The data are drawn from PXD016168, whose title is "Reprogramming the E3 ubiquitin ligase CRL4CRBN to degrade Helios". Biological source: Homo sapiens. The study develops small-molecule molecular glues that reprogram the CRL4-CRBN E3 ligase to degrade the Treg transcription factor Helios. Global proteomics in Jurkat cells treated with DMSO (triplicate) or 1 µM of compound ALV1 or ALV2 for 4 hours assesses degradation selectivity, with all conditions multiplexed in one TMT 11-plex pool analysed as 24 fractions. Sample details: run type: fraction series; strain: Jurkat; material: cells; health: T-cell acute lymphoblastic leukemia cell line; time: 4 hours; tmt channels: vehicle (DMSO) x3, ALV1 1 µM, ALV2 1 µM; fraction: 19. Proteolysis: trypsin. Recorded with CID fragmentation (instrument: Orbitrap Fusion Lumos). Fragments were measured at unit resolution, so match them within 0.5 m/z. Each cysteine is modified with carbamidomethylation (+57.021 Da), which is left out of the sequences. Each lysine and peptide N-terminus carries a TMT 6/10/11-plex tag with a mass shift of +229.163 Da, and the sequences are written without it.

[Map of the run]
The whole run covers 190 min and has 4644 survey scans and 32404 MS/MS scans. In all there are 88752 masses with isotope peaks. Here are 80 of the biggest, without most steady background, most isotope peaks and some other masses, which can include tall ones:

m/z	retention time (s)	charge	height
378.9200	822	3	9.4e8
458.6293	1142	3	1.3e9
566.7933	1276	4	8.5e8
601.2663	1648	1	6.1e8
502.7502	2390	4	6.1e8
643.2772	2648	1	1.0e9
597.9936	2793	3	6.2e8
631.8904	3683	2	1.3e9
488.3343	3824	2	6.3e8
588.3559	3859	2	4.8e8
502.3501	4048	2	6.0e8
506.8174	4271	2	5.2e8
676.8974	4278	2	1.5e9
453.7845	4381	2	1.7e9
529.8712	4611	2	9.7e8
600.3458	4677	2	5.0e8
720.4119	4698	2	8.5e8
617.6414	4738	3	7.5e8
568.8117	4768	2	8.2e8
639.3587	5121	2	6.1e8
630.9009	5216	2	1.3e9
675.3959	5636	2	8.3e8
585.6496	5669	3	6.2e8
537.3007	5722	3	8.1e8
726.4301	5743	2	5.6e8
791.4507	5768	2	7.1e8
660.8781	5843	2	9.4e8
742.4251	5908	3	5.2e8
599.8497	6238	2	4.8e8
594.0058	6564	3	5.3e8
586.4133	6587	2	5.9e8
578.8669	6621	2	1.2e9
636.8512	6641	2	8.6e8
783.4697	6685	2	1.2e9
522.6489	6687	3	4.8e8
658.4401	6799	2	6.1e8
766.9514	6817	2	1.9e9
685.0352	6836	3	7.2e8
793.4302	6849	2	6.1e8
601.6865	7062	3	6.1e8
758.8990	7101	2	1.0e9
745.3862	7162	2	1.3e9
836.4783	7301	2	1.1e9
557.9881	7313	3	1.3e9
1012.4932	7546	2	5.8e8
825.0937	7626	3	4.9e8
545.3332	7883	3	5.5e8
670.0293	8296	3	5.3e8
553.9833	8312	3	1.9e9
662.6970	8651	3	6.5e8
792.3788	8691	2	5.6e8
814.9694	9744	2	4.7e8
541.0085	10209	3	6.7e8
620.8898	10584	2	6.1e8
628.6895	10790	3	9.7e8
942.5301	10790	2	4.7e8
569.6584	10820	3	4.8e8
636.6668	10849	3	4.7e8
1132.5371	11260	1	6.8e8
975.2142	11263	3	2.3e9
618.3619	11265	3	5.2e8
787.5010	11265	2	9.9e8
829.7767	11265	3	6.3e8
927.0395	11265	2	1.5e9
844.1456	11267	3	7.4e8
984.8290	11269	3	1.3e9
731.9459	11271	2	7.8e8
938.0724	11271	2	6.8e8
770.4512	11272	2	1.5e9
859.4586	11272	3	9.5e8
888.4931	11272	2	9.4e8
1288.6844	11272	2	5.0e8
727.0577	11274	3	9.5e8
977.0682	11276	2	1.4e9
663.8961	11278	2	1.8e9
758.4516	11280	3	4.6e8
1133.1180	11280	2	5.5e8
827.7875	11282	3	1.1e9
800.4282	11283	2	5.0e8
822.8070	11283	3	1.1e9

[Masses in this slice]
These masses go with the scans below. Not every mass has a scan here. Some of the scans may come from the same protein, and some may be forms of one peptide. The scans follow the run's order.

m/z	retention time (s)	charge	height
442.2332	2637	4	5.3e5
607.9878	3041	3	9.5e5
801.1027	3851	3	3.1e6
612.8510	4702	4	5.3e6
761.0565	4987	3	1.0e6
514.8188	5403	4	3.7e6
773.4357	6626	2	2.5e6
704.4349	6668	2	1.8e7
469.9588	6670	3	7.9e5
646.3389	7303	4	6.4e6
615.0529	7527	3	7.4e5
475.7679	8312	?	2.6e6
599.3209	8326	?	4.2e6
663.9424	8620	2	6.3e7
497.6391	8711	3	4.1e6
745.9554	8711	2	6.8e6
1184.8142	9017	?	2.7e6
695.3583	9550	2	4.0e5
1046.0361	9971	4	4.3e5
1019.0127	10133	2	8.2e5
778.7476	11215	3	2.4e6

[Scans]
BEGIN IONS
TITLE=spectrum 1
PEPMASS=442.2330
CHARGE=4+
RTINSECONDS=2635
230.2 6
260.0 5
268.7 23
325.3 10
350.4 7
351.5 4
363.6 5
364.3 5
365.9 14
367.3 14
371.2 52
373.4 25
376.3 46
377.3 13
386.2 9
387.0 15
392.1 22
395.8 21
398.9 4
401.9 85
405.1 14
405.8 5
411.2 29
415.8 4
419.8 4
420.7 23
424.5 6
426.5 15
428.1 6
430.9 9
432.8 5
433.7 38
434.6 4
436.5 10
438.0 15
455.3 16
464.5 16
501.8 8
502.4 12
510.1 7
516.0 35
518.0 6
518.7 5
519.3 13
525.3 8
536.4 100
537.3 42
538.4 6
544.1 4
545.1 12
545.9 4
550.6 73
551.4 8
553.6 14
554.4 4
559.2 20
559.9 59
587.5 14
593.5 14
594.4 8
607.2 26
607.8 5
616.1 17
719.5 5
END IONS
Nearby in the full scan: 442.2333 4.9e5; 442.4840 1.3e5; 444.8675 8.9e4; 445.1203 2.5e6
Fragment matches: {"b4++": 365.9, "y1+": 376.3, "b2+ or b9+++": 464.5, "b6++": 516.0, "y2+": 536.4, "y2+ isotope": 537.3, "y7++": 587.5, "b3+": 593.5, "b8++": 616.1, "y4-NH3+": 719.5}
Peptide matches:
1) FSEHYHSLCK - 99%
Protein: DNA mismatch repair protein Msh3 (MSH3, P20585)

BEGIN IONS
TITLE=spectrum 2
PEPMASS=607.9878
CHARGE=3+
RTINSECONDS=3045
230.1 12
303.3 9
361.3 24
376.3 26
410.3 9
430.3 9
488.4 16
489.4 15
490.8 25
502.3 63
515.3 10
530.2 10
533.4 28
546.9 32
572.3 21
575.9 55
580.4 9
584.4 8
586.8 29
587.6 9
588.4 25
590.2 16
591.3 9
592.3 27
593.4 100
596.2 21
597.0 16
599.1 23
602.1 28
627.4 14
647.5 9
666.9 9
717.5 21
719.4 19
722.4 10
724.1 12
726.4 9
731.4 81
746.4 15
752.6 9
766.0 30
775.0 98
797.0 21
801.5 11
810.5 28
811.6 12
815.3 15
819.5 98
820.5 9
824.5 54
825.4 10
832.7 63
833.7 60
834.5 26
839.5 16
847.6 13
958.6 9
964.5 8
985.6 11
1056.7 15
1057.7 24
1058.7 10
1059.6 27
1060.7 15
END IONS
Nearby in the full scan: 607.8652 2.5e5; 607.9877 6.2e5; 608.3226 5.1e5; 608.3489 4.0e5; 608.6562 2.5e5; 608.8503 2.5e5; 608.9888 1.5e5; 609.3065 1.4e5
Fragment matches: {"a1+": 303.3, "y3+": 361.3, "y7++": 410.3, "y8++": 488.4, "b6++": 502.3, "b3-H2O+": 515.3, "b3+": 533.4, "b9++": 666.9, "b4+": 719.4, "y6+": 722.4, "b10++": 731.4, "y12++": 746.4, "b11-H2O++": 766.0, "b11++": 775.0, "y7+": 819.5, "y7+ isotope": 820.5, "b12++": 824.5, "b5+": 847.6}
Peptide matches:
1) TTTWQRPTMESVR - 99%
Protein: NEDD4-like E3 ubiquitin-protein ligase WWP1 (WWP1, Q9H0M0)

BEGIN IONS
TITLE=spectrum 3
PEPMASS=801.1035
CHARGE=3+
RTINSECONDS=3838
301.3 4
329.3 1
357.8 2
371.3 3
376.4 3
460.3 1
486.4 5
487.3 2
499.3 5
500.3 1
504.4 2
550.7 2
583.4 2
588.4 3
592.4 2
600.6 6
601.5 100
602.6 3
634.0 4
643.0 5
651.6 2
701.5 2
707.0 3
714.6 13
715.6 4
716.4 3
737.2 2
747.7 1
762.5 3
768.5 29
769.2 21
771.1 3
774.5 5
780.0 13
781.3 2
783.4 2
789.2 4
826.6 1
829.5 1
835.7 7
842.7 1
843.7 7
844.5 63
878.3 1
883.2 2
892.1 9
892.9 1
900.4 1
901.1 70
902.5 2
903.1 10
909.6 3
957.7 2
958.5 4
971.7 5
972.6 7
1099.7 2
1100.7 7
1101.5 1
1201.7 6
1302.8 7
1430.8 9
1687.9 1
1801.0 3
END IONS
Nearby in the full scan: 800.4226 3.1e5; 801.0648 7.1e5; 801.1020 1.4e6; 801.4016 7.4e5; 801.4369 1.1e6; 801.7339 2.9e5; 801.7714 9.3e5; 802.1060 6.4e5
Fragment matches: {"b1+": 329.3, "y1+": 376.4, "y2+": 504.4, "b3+": 588.4, "y3+": 601.5, "y3+ isotope": 602.6, "y4+": 714.6, "b5+ or b12++": 844.5, "b13-H2O++": 892.1, "b13++": 901.1, "b6+": 972.6, "y7+": 1099.7, "b7+": 1100.7, "b7+ isotope": 1101.5, "b8+": 1201.7, "b9+": 1302.8, "b10+": 1430.8, "b12+": 1687.9, "b13+": 1801.0}
Peptide matches:
1) VMQQQQQTTQQQ[+0.9840]LPQK - 70%
2) VMQQQQQTTQQ[+0.9840]QLPQK - 30%
Protein: Splicing factor 3A subunit 1 (SF3A1, Q15459)

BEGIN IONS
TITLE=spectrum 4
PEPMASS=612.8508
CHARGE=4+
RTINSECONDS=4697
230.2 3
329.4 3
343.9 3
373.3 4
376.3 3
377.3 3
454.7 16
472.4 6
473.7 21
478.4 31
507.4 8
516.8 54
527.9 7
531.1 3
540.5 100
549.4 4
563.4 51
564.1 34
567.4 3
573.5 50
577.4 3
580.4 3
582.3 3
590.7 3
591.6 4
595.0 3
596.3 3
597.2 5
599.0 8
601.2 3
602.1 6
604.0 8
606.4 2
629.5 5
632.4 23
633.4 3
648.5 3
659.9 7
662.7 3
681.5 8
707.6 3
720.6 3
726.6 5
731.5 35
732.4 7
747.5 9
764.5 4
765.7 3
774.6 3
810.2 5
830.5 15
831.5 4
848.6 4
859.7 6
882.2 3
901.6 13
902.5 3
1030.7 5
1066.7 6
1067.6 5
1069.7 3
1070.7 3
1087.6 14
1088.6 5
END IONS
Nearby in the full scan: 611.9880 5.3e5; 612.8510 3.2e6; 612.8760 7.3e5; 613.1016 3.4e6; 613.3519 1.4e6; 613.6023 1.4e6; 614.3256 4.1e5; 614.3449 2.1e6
Fragment matches: {"b1+": 329.4, "y3+": 373.3, "b9+++": 454.7, "y4+": 472.4, "b10+++": 473.7, "b5++": 478.4, "b11+++": 516.8, "b12+++": 540.5, "b7++": 563.4, "b13+++": 573.5, "y5+": 632.4, "y5+ isotope": 633.4, "b9++": 681.5, "y6+": 731.5, "y6+ isotope": 732.4, "y14++": 747.5, "b11++": 774.6, "b12++": 810.2, "y7+": 830.5, "y7+ isotope": 831.5, "b13++": 859.7, "y8+": 901.6, "y8+ isotope": 902.5, "y9+": 1030.7, "y10+": 1087.6, "y10+ isotope": 1088.6}
Peptide matches:
1) VKPGDVAVHGEAVVCVTPR - 99%
Protein: DNA-directed RNA polymerase III subunit RPC1 (POLR3A, O14802)

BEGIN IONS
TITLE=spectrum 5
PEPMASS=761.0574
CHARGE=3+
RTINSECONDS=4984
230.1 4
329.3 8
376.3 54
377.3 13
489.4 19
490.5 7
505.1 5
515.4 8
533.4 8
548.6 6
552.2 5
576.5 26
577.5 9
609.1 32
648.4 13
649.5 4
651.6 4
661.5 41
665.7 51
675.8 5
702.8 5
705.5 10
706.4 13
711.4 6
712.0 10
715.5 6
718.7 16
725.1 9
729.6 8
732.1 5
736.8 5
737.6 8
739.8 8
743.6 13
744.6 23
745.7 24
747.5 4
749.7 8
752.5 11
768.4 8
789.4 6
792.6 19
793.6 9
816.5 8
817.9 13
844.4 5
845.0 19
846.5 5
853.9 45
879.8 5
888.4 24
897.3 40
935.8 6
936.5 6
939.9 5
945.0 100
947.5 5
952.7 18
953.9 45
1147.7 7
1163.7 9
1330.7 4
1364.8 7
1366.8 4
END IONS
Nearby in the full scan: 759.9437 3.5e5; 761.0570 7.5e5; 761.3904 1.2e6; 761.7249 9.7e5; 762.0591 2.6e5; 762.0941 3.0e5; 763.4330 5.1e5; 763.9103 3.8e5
Fragment matches: {"y1+": 376.3, "y1+ isotope": 377.3, "y2+": 489.4, "y2+ isotope": 490.5, "y7++": 533.4, "y3+": 576.5, "y3+ isotope": 577.5, "b9++": 609.1, "b10++": 665.7, "y4+": 705.5, "y11-H2O++": 732.1, "b11++": 745.7, "y5+": 792.6, "y5+ isotope": 793.6, "b14++": 897.3, "y6+": 952.7, "b15++": 953.9}
Peptide matches:
1) HATDFATENLCSESIK - 99%
Protein: Helicase POLQ-like (HELQ, Q8TDG4)

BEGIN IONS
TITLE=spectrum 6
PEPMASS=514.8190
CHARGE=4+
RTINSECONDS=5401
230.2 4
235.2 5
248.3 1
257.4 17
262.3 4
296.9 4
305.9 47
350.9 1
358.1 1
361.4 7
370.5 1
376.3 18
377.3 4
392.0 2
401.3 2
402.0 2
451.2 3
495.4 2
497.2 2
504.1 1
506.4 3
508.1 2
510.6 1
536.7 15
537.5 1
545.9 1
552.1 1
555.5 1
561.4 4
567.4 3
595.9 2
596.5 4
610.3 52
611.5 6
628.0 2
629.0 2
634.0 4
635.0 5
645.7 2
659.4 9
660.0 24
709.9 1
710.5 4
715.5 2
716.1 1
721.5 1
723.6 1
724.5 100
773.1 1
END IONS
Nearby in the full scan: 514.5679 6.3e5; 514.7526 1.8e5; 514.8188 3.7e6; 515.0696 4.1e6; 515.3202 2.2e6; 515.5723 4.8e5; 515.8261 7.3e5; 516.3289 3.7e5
Fragment matches: {"y2++": 257.4, "y3++": 305.9, "y1+": 376.3, "y1+ isotope": 377.3, "y2-H2O+": 495.4, "b6++": 536.7, "y3+": 610.3, "y3+ isotope": 611.5, "b8++": 659.4}
Peptide matches:
1) KLTVNGFVEPHK - 99%
Protein: Importin-11 (IPO11, Q9UI26)

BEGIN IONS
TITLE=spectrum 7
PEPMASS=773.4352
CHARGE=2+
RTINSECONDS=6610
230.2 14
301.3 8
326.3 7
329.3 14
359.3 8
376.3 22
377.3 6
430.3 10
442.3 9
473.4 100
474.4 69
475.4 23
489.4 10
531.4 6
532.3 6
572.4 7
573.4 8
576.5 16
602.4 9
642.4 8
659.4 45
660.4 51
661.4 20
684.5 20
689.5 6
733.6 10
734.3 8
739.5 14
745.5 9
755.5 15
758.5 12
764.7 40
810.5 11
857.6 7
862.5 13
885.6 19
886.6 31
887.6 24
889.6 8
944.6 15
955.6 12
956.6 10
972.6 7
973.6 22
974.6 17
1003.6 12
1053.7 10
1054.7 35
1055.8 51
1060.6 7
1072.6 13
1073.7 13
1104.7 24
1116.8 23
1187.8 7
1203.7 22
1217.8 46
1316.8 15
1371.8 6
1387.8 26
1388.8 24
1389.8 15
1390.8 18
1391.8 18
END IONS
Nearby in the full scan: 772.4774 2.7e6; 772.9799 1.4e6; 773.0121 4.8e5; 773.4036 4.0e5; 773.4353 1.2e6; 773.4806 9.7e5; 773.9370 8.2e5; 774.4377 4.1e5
Fragment matches: {"a1+": 301.3, "y3-NH3+": 326.3, "b1+": 329.3, "y4+": 430.3, "b2+": 442.3, "b3+": 602.4, "b4+": 689.5, "b5-H2O+": 758.5, "parent-H2O++": 764.7, "y8+": 857.6, "b6+": 889.6, "y9+": 944.6, "b7+": 1003.6, "y10+": 1104.7, "b8+": 1116.8, "b9+": 1203.7, "y11+": 1217.8, "b11+": 1371.8}
Peptide matches:
1) VLCSSLNLSPAR - 99%
Protein: Transcriptional adapter 2-beta (TADA2B, Q86TJ2)

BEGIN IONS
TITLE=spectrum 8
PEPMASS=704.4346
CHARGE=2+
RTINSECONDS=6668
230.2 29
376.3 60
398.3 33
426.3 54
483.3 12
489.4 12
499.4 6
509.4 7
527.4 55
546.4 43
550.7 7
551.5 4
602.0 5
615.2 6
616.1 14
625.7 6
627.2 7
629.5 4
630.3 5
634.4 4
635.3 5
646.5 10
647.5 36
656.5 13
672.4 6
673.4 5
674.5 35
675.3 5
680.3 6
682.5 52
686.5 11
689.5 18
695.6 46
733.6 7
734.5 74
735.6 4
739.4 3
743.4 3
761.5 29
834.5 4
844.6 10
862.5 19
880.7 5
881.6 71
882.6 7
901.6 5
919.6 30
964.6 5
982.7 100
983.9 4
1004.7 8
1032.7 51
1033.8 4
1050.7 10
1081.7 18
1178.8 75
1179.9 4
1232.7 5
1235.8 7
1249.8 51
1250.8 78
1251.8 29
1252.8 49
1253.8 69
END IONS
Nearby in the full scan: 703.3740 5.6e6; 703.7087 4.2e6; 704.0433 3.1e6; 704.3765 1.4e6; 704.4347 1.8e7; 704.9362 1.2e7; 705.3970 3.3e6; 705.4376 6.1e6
Fragment matches: {"y1+": 376.3, "a2+": 398.3, "b2+": 426.3, "y2+": 489.4, "a3+": 499.4, "b3-H2O+": 509.4, "b3+": 527.4, "y3+": 546.4, "y4-H2O+": 629.5, "a4+": 646.5, "y4+": 647.5, "b4-H2O+": 656.5, "b4+": 674.5, "b4+ isotope": 675.3, "parent-H2O++": 695.6, "a5+": 733.6, "y5+": 734.5, "y5+ isotope": 735.6, "b5-H2O+": 743.4, "b5+": 761.5, "a6+": 834.5, "b6-H2O+": 844.6, "b6+": 862.5, "y6+": 881.6, "y6+ isotope": 882.6, "b7-H2O+": 901.6, "b7+": 919.6, "y7-H2O+": 964.6, "y7+": 982.7, "y7+ isotope": 983.9, "a8+": 1004.7, "b8+": 1032.7, "b8+ isotope": 1033.8, "y8+": 1081.7}
Peptide matches:
1) PVTFSTGIK - 99%
Protein: CDK-activating kinase assembly factor MAT1 (MNAT1, P51948)

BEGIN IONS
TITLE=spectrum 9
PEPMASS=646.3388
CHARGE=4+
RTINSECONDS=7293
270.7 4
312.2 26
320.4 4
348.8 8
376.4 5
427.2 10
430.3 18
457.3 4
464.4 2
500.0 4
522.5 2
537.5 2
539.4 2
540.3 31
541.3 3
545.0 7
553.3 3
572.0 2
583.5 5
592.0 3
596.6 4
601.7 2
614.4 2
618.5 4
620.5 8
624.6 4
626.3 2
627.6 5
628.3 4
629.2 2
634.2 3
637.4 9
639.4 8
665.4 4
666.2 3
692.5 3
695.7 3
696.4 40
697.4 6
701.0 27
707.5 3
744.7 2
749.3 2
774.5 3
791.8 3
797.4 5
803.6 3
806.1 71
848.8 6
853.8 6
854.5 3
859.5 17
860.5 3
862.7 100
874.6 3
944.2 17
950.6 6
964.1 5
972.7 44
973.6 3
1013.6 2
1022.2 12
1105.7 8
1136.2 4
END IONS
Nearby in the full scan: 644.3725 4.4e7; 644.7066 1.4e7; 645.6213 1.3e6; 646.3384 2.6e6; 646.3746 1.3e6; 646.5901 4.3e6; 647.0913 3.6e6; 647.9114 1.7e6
Fragment matches: {"y2+": 312.2, "y3+": 427.2, "y7++": 430.3, "b2+": 457.3, "y4+": 540.3, "y4+ isotope": 541.3, "y10++": 592.0, "b3+": 620.5, "y5+": 639.4, "b9++": 665.4, "y6+": 696.4, "y6+ isotope": 697.4, "b10++": 701.0, "b4+": 707.5, "b12++": 806.1, "y7+": 859.5, "y7+ isotope": 860.5, "b13++": 862.7, "y15++": 874.6, "b14++": 944.2, "b6+": 950.6, "b15++": 972.7, "b16++": 1022.2, "b18++": 1136.2}
Peptide matches:
1) NLYSQDNQHAPLLYGVLDHR - 99%
Protein: DNA-directed RNA polymerase III subunit RPC1 (POLR3A, O14802)

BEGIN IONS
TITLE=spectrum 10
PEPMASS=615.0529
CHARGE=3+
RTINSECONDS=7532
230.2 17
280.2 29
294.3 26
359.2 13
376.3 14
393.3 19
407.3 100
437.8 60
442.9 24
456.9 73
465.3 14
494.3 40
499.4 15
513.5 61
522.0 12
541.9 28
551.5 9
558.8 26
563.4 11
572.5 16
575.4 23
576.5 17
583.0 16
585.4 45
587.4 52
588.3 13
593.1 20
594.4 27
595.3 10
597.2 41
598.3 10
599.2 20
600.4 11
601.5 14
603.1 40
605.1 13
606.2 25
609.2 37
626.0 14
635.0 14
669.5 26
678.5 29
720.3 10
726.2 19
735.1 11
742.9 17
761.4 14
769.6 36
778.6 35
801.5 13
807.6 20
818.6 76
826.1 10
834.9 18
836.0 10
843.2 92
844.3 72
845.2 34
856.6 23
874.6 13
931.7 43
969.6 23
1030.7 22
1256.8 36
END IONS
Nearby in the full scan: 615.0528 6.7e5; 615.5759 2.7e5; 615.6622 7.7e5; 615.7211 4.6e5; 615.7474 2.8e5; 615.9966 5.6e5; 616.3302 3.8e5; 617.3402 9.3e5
Fragment matches: {"b1++": 294.3, "b3++": 407.3, "b4++": 456.9, "b5++": 513.5, "b6++": 541.9, "y5+": 575.4, "b7++": 585.4, "b1+": 587.4, "b1+ isotope": 588.3, "parent-H2O+++": 609.2, "b8-H2O++": 626.0, "b8++": 635.0, "b9-H2O++": 669.5, "b9++": 678.5, "b10-H2O++": 726.2, "b10++": 735.1, "y7+": 761.4, "b11-H2O++": 769.6, "b11++": 778.6, "y8+": 818.6, "b12-H2O++": 826.1, "y9+": 931.7, "y10+": 1030.7, "y12+": 1256.8}
Peptide matches:
1) KPEVIGSVSLSLR - 99%
Protein: C2 domain-containing protein 3 (C2CD3, Q4AC94)

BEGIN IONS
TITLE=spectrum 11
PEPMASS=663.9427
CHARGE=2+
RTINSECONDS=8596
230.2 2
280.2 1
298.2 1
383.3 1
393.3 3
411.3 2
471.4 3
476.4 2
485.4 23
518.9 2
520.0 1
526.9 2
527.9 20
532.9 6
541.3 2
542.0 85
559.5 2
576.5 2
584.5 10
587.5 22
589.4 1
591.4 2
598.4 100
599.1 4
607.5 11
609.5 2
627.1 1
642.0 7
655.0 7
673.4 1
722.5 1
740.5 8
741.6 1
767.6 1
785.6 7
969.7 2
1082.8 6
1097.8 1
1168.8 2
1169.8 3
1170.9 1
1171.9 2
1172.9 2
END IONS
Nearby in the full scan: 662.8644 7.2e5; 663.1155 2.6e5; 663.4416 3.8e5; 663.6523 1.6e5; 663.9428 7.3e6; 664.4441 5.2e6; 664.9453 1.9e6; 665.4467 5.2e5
Fragment matches: {"b5++": 485.4, "b6++": 542.0, "b1+": 587.5, "b7++": 598.4, "parent-H2O++": 655.0, "y7+": 740.5, "y7+ isotope": 741.6, "b3-H2O+": 767.6, "b3+": 785.6, "b5+": 969.7, "b6+": 1082.8}
Peptide matches:
1) KPTPSLLI - 95%
Protein: Nuclear inhibitor of protein phosphatase 1 (PPP1R8, Q12972)

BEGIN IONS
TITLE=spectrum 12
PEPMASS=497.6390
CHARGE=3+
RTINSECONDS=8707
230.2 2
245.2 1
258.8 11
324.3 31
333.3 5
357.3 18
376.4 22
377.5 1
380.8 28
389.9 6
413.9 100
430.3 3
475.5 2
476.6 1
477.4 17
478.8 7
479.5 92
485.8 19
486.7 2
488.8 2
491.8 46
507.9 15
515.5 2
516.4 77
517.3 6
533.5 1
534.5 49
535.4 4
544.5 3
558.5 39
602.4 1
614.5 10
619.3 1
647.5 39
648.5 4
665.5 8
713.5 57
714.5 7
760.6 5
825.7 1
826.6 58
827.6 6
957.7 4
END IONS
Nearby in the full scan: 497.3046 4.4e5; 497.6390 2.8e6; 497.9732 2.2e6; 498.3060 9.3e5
Fragment matches: {"y3-H2O++": 258.8, "y4++": 333.3, "b5++": 357.3, "y1+": 376.4, "y1+ isotope": 377.5, "y5-H2O++": 380.8, "y5++": 389.9, "b6++": 413.9, "b2+": 430.3, "y2+": 477.4, "b7++": 479.5, "parent-H2O+++": 491.8, "b8++": 507.9, "y3-H2O+": 516.4, "y3-H2O+ isotope": 517.3, "y3+": 534.5, "y3+ isotope": 535.4, "b9++": 558.5, "b4+": 614.5, "y4-H2O+": 647.5, "y4+": 665.5, "b5+": 713.5, "b5+ isotope": 714.5, "y5-H2O+": 760.6, "b6+": 826.6, "b6+ isotope": 827.6, "b7+": 957.7}
Peptide matches:
1) AEALVLMGTK - 99%
Protein: DNA-directed RNA polymerase III subunit RPC1 (POLR3A, O14802)

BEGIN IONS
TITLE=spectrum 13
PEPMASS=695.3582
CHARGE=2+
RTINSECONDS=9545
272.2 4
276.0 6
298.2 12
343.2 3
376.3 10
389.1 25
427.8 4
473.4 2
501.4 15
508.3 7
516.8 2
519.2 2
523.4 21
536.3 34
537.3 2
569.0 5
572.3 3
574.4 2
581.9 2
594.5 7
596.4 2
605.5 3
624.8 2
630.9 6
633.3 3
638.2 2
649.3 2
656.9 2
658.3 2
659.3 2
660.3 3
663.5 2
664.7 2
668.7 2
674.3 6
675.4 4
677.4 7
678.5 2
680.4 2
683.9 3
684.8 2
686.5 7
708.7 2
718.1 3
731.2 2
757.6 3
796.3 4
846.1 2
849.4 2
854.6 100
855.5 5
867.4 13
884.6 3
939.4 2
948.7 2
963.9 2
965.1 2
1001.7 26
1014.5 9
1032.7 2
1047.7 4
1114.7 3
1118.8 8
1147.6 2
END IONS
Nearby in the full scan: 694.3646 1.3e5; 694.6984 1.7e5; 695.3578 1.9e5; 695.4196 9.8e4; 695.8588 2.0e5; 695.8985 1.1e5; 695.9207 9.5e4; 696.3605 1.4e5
Fragment matches: nothing assigned
Peptide matches: no peptide assigned

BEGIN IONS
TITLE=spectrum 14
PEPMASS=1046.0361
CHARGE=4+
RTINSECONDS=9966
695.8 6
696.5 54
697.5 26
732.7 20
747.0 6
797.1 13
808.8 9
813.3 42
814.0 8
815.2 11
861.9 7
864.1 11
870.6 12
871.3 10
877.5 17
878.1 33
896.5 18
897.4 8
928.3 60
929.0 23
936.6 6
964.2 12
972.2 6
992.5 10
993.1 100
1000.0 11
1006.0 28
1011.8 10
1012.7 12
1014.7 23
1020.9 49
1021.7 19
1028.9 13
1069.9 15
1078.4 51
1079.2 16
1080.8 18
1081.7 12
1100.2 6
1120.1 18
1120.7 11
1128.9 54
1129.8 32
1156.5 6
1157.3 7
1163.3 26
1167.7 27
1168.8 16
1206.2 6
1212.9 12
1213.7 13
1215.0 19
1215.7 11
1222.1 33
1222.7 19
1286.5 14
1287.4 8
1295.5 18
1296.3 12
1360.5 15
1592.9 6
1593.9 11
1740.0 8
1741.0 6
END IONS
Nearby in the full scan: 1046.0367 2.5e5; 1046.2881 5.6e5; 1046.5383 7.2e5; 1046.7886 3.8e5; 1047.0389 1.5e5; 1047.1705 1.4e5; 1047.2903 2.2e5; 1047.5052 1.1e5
Fragment matches: {"b6+": 696.5, "b6+ isotope": 697.5, "y14++": 813.3, "y21+++": 815.2, "y22+++": 864.1, "y16++": 928.3, "y18-H2O++": 1011.8, "y18++": 1020.9, "y19++": 1078.4, "b10+": 1080.8, "b10+ isotope": 1081.7, "b20++": 1100.2, "y20++": 1128.9, "b11+": 1167.7, "b11+ isotope": 1168.8, "b22++": 1215.0, "y21++": 1222.1, "y22++": 1295.5, "b15+": 1592.9, "b16+": 1740.0, "b16+ isotope": 1741.0}
Peptide matches:
1) AGLGPAPGTESPQAEFWTDGQTEPAAAGLGVETERPK - 90%
Protein: Inositol-trisphosphate 3-kinase C (ITPKC, Q96DU7)

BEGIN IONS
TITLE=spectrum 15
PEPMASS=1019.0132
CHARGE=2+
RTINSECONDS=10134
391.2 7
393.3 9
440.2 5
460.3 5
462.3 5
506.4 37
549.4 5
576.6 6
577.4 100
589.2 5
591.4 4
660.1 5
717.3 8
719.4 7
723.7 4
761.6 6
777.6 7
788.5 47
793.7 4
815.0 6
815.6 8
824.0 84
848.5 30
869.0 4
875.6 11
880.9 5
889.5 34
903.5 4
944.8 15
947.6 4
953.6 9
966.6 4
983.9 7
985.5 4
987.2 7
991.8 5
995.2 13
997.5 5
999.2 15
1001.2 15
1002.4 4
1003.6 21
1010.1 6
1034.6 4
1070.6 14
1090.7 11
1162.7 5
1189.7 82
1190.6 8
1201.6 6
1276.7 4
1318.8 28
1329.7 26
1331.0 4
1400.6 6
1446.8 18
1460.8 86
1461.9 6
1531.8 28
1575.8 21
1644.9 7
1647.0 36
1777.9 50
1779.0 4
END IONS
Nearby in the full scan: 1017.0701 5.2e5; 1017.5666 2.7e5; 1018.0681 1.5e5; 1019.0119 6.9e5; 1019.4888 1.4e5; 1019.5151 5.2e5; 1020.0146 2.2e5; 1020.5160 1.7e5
Fragment matches: {"y3+": 391.2, "b1+": 393.3, "y4+": 462.3, "b2+": 506.4, "a3+": 549.4, "b3+": 577.4, "y5+": 591.4, "y6+": 719.4, "b5+": 761.6, "y7+": 848.5, "b6+": 875.6, "y8+": 947.6, "b7-H2O+": 985.5, "b7+": 1003.6, "parent-H2O++": 1010.1, "y9+": 1034.6, "b8+": 1090.7, "y10+": 1162.7, "b9+": 1189.7, "b9+ isotope": 1190.6, "y11+": 1276.7, "b10+": 1318.8, "b11+": 1446.8, "y13+": 1460.8, "y13+ isotope": 1461.9, "y14+": 1531.8, "b12+": 1575.8, "y15+": 1644.9, "b13+": 1647.0, "b14+": 1777.9, "b14+ isotope": 1779.0}
Peptide matches:
1) YLAPSNQSVEQEAMQL - 99%
Protein: GPN-loop GTPase 2 (GPN2, Q9H9Y4)

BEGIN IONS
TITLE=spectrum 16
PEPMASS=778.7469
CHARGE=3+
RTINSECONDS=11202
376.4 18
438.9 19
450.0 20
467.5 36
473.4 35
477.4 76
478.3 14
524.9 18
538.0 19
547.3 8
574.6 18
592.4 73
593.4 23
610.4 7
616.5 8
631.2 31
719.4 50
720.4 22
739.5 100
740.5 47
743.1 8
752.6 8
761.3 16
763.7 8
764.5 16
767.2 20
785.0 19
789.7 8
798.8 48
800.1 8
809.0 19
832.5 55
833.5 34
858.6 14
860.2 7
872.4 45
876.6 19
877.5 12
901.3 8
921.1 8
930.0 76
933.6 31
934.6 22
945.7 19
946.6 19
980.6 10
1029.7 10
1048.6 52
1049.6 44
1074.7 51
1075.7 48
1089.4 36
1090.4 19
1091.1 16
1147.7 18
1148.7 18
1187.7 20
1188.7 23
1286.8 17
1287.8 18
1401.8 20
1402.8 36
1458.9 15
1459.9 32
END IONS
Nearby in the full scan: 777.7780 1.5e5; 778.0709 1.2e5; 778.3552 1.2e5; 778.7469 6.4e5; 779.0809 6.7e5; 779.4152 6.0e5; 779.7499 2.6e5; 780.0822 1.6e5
Fragment matches: {"y1+": 376.4, "y5++": 438.9, "y6++": 467.5, "y2+": 477.4, "y2+ isotope": 478.3, "y7++": 524.9, "b8++": 538.0, "b3+": 547.3, "y8++": 574.6, "y3+": 592.4, "y3+ isotope": 593.4, "y9++": 631.2, "b5+": 719.4, "b5+ isotope": 720.4, "y4+": 739.5, "y4+ isotope": 740.5, "y11-H2O++": 743.1, "b13-H2O++": 789.7, "b13++": 798.8, "b6+": 832.5, "b6+ isotope": 833.5, "y5-H2O+": 858.6, "b14++": 872.4, "y5+": 876.6, "y5+ isotope": 877.5, "b15++": 930.0, "y6+": 933.6, "y6+ isotope": 934.6, "b7+": 945.7, "y7+": 1048.6, "y7+ isotope": 1049.6, "b8+": 1074.7, "y8+": 1147.7, "b9+": 1187.7, "b10+": 1286.8, "b11+": 1401.8, "b12+": 1458.9}
Peptide matches:
1) STEGDILELVDGHFDTK - 99%
Protein: Enolase-phosphatase E1 (ENOPH1, Q9UHY7)

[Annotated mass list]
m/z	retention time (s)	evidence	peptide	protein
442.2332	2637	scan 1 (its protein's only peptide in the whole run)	FSEHYHSLCK	MSH3 (rests on one peptide)
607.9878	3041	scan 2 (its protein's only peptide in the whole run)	TTTWQRPTMESVR	WWP1 (rests on one peptide)
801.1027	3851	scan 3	VMQQQQQTTQQQ[+0.9840]LPQK (site uncertain)	SF3A1
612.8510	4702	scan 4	VKPGDVAVHGEAVVCVTPR	POLR3A
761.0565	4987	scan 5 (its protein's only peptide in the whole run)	HATDFATENLCSESIK	HELQ (rests on one peptide)
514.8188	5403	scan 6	KLTVNGFVEPHK	IPO11
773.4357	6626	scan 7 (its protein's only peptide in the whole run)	VLCSSLNLSPAR	TADA2B (rests on one peptide)
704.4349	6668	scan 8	PVTFSTGIK	MNAT1
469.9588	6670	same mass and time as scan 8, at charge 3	PVTFSTGIK	MNAT1
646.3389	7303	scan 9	NLYSQDNQHAPLLYGVLDHR	POLR3A
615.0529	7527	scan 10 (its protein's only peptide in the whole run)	KPEVIGSVSLSLR	C2CD3 (rests on one peptide)
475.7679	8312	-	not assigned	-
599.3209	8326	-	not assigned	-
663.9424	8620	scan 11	KPTPSLLI	PPP1R8
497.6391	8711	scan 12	AEALVLMGTK	POLR3A
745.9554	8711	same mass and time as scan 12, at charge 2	AEALVLMGTK	POLR3A
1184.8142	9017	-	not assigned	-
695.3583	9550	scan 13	not assigned	-
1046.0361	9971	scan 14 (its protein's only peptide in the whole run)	AGLGPAPGTESPQAEFWTDGQTEPAAAGLGVETERPK	ITPKC (rests on one peptide)
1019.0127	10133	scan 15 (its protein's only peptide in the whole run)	YLAPSNQSVEQEAMQL	GPN2 (rests on one peptide)
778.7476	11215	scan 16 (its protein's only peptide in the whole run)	STEGDILELVDGHFDTK	ENOPH1 (rests on one peptide)

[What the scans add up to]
- Scans 4, 9 and 12: 3 peptides of DNA-directed RNA polymerase III subunit RPC1 (POLR3A, O14802). These scans cover residues 40-59, 517-526 and 1160-1178 of its 1390 residues.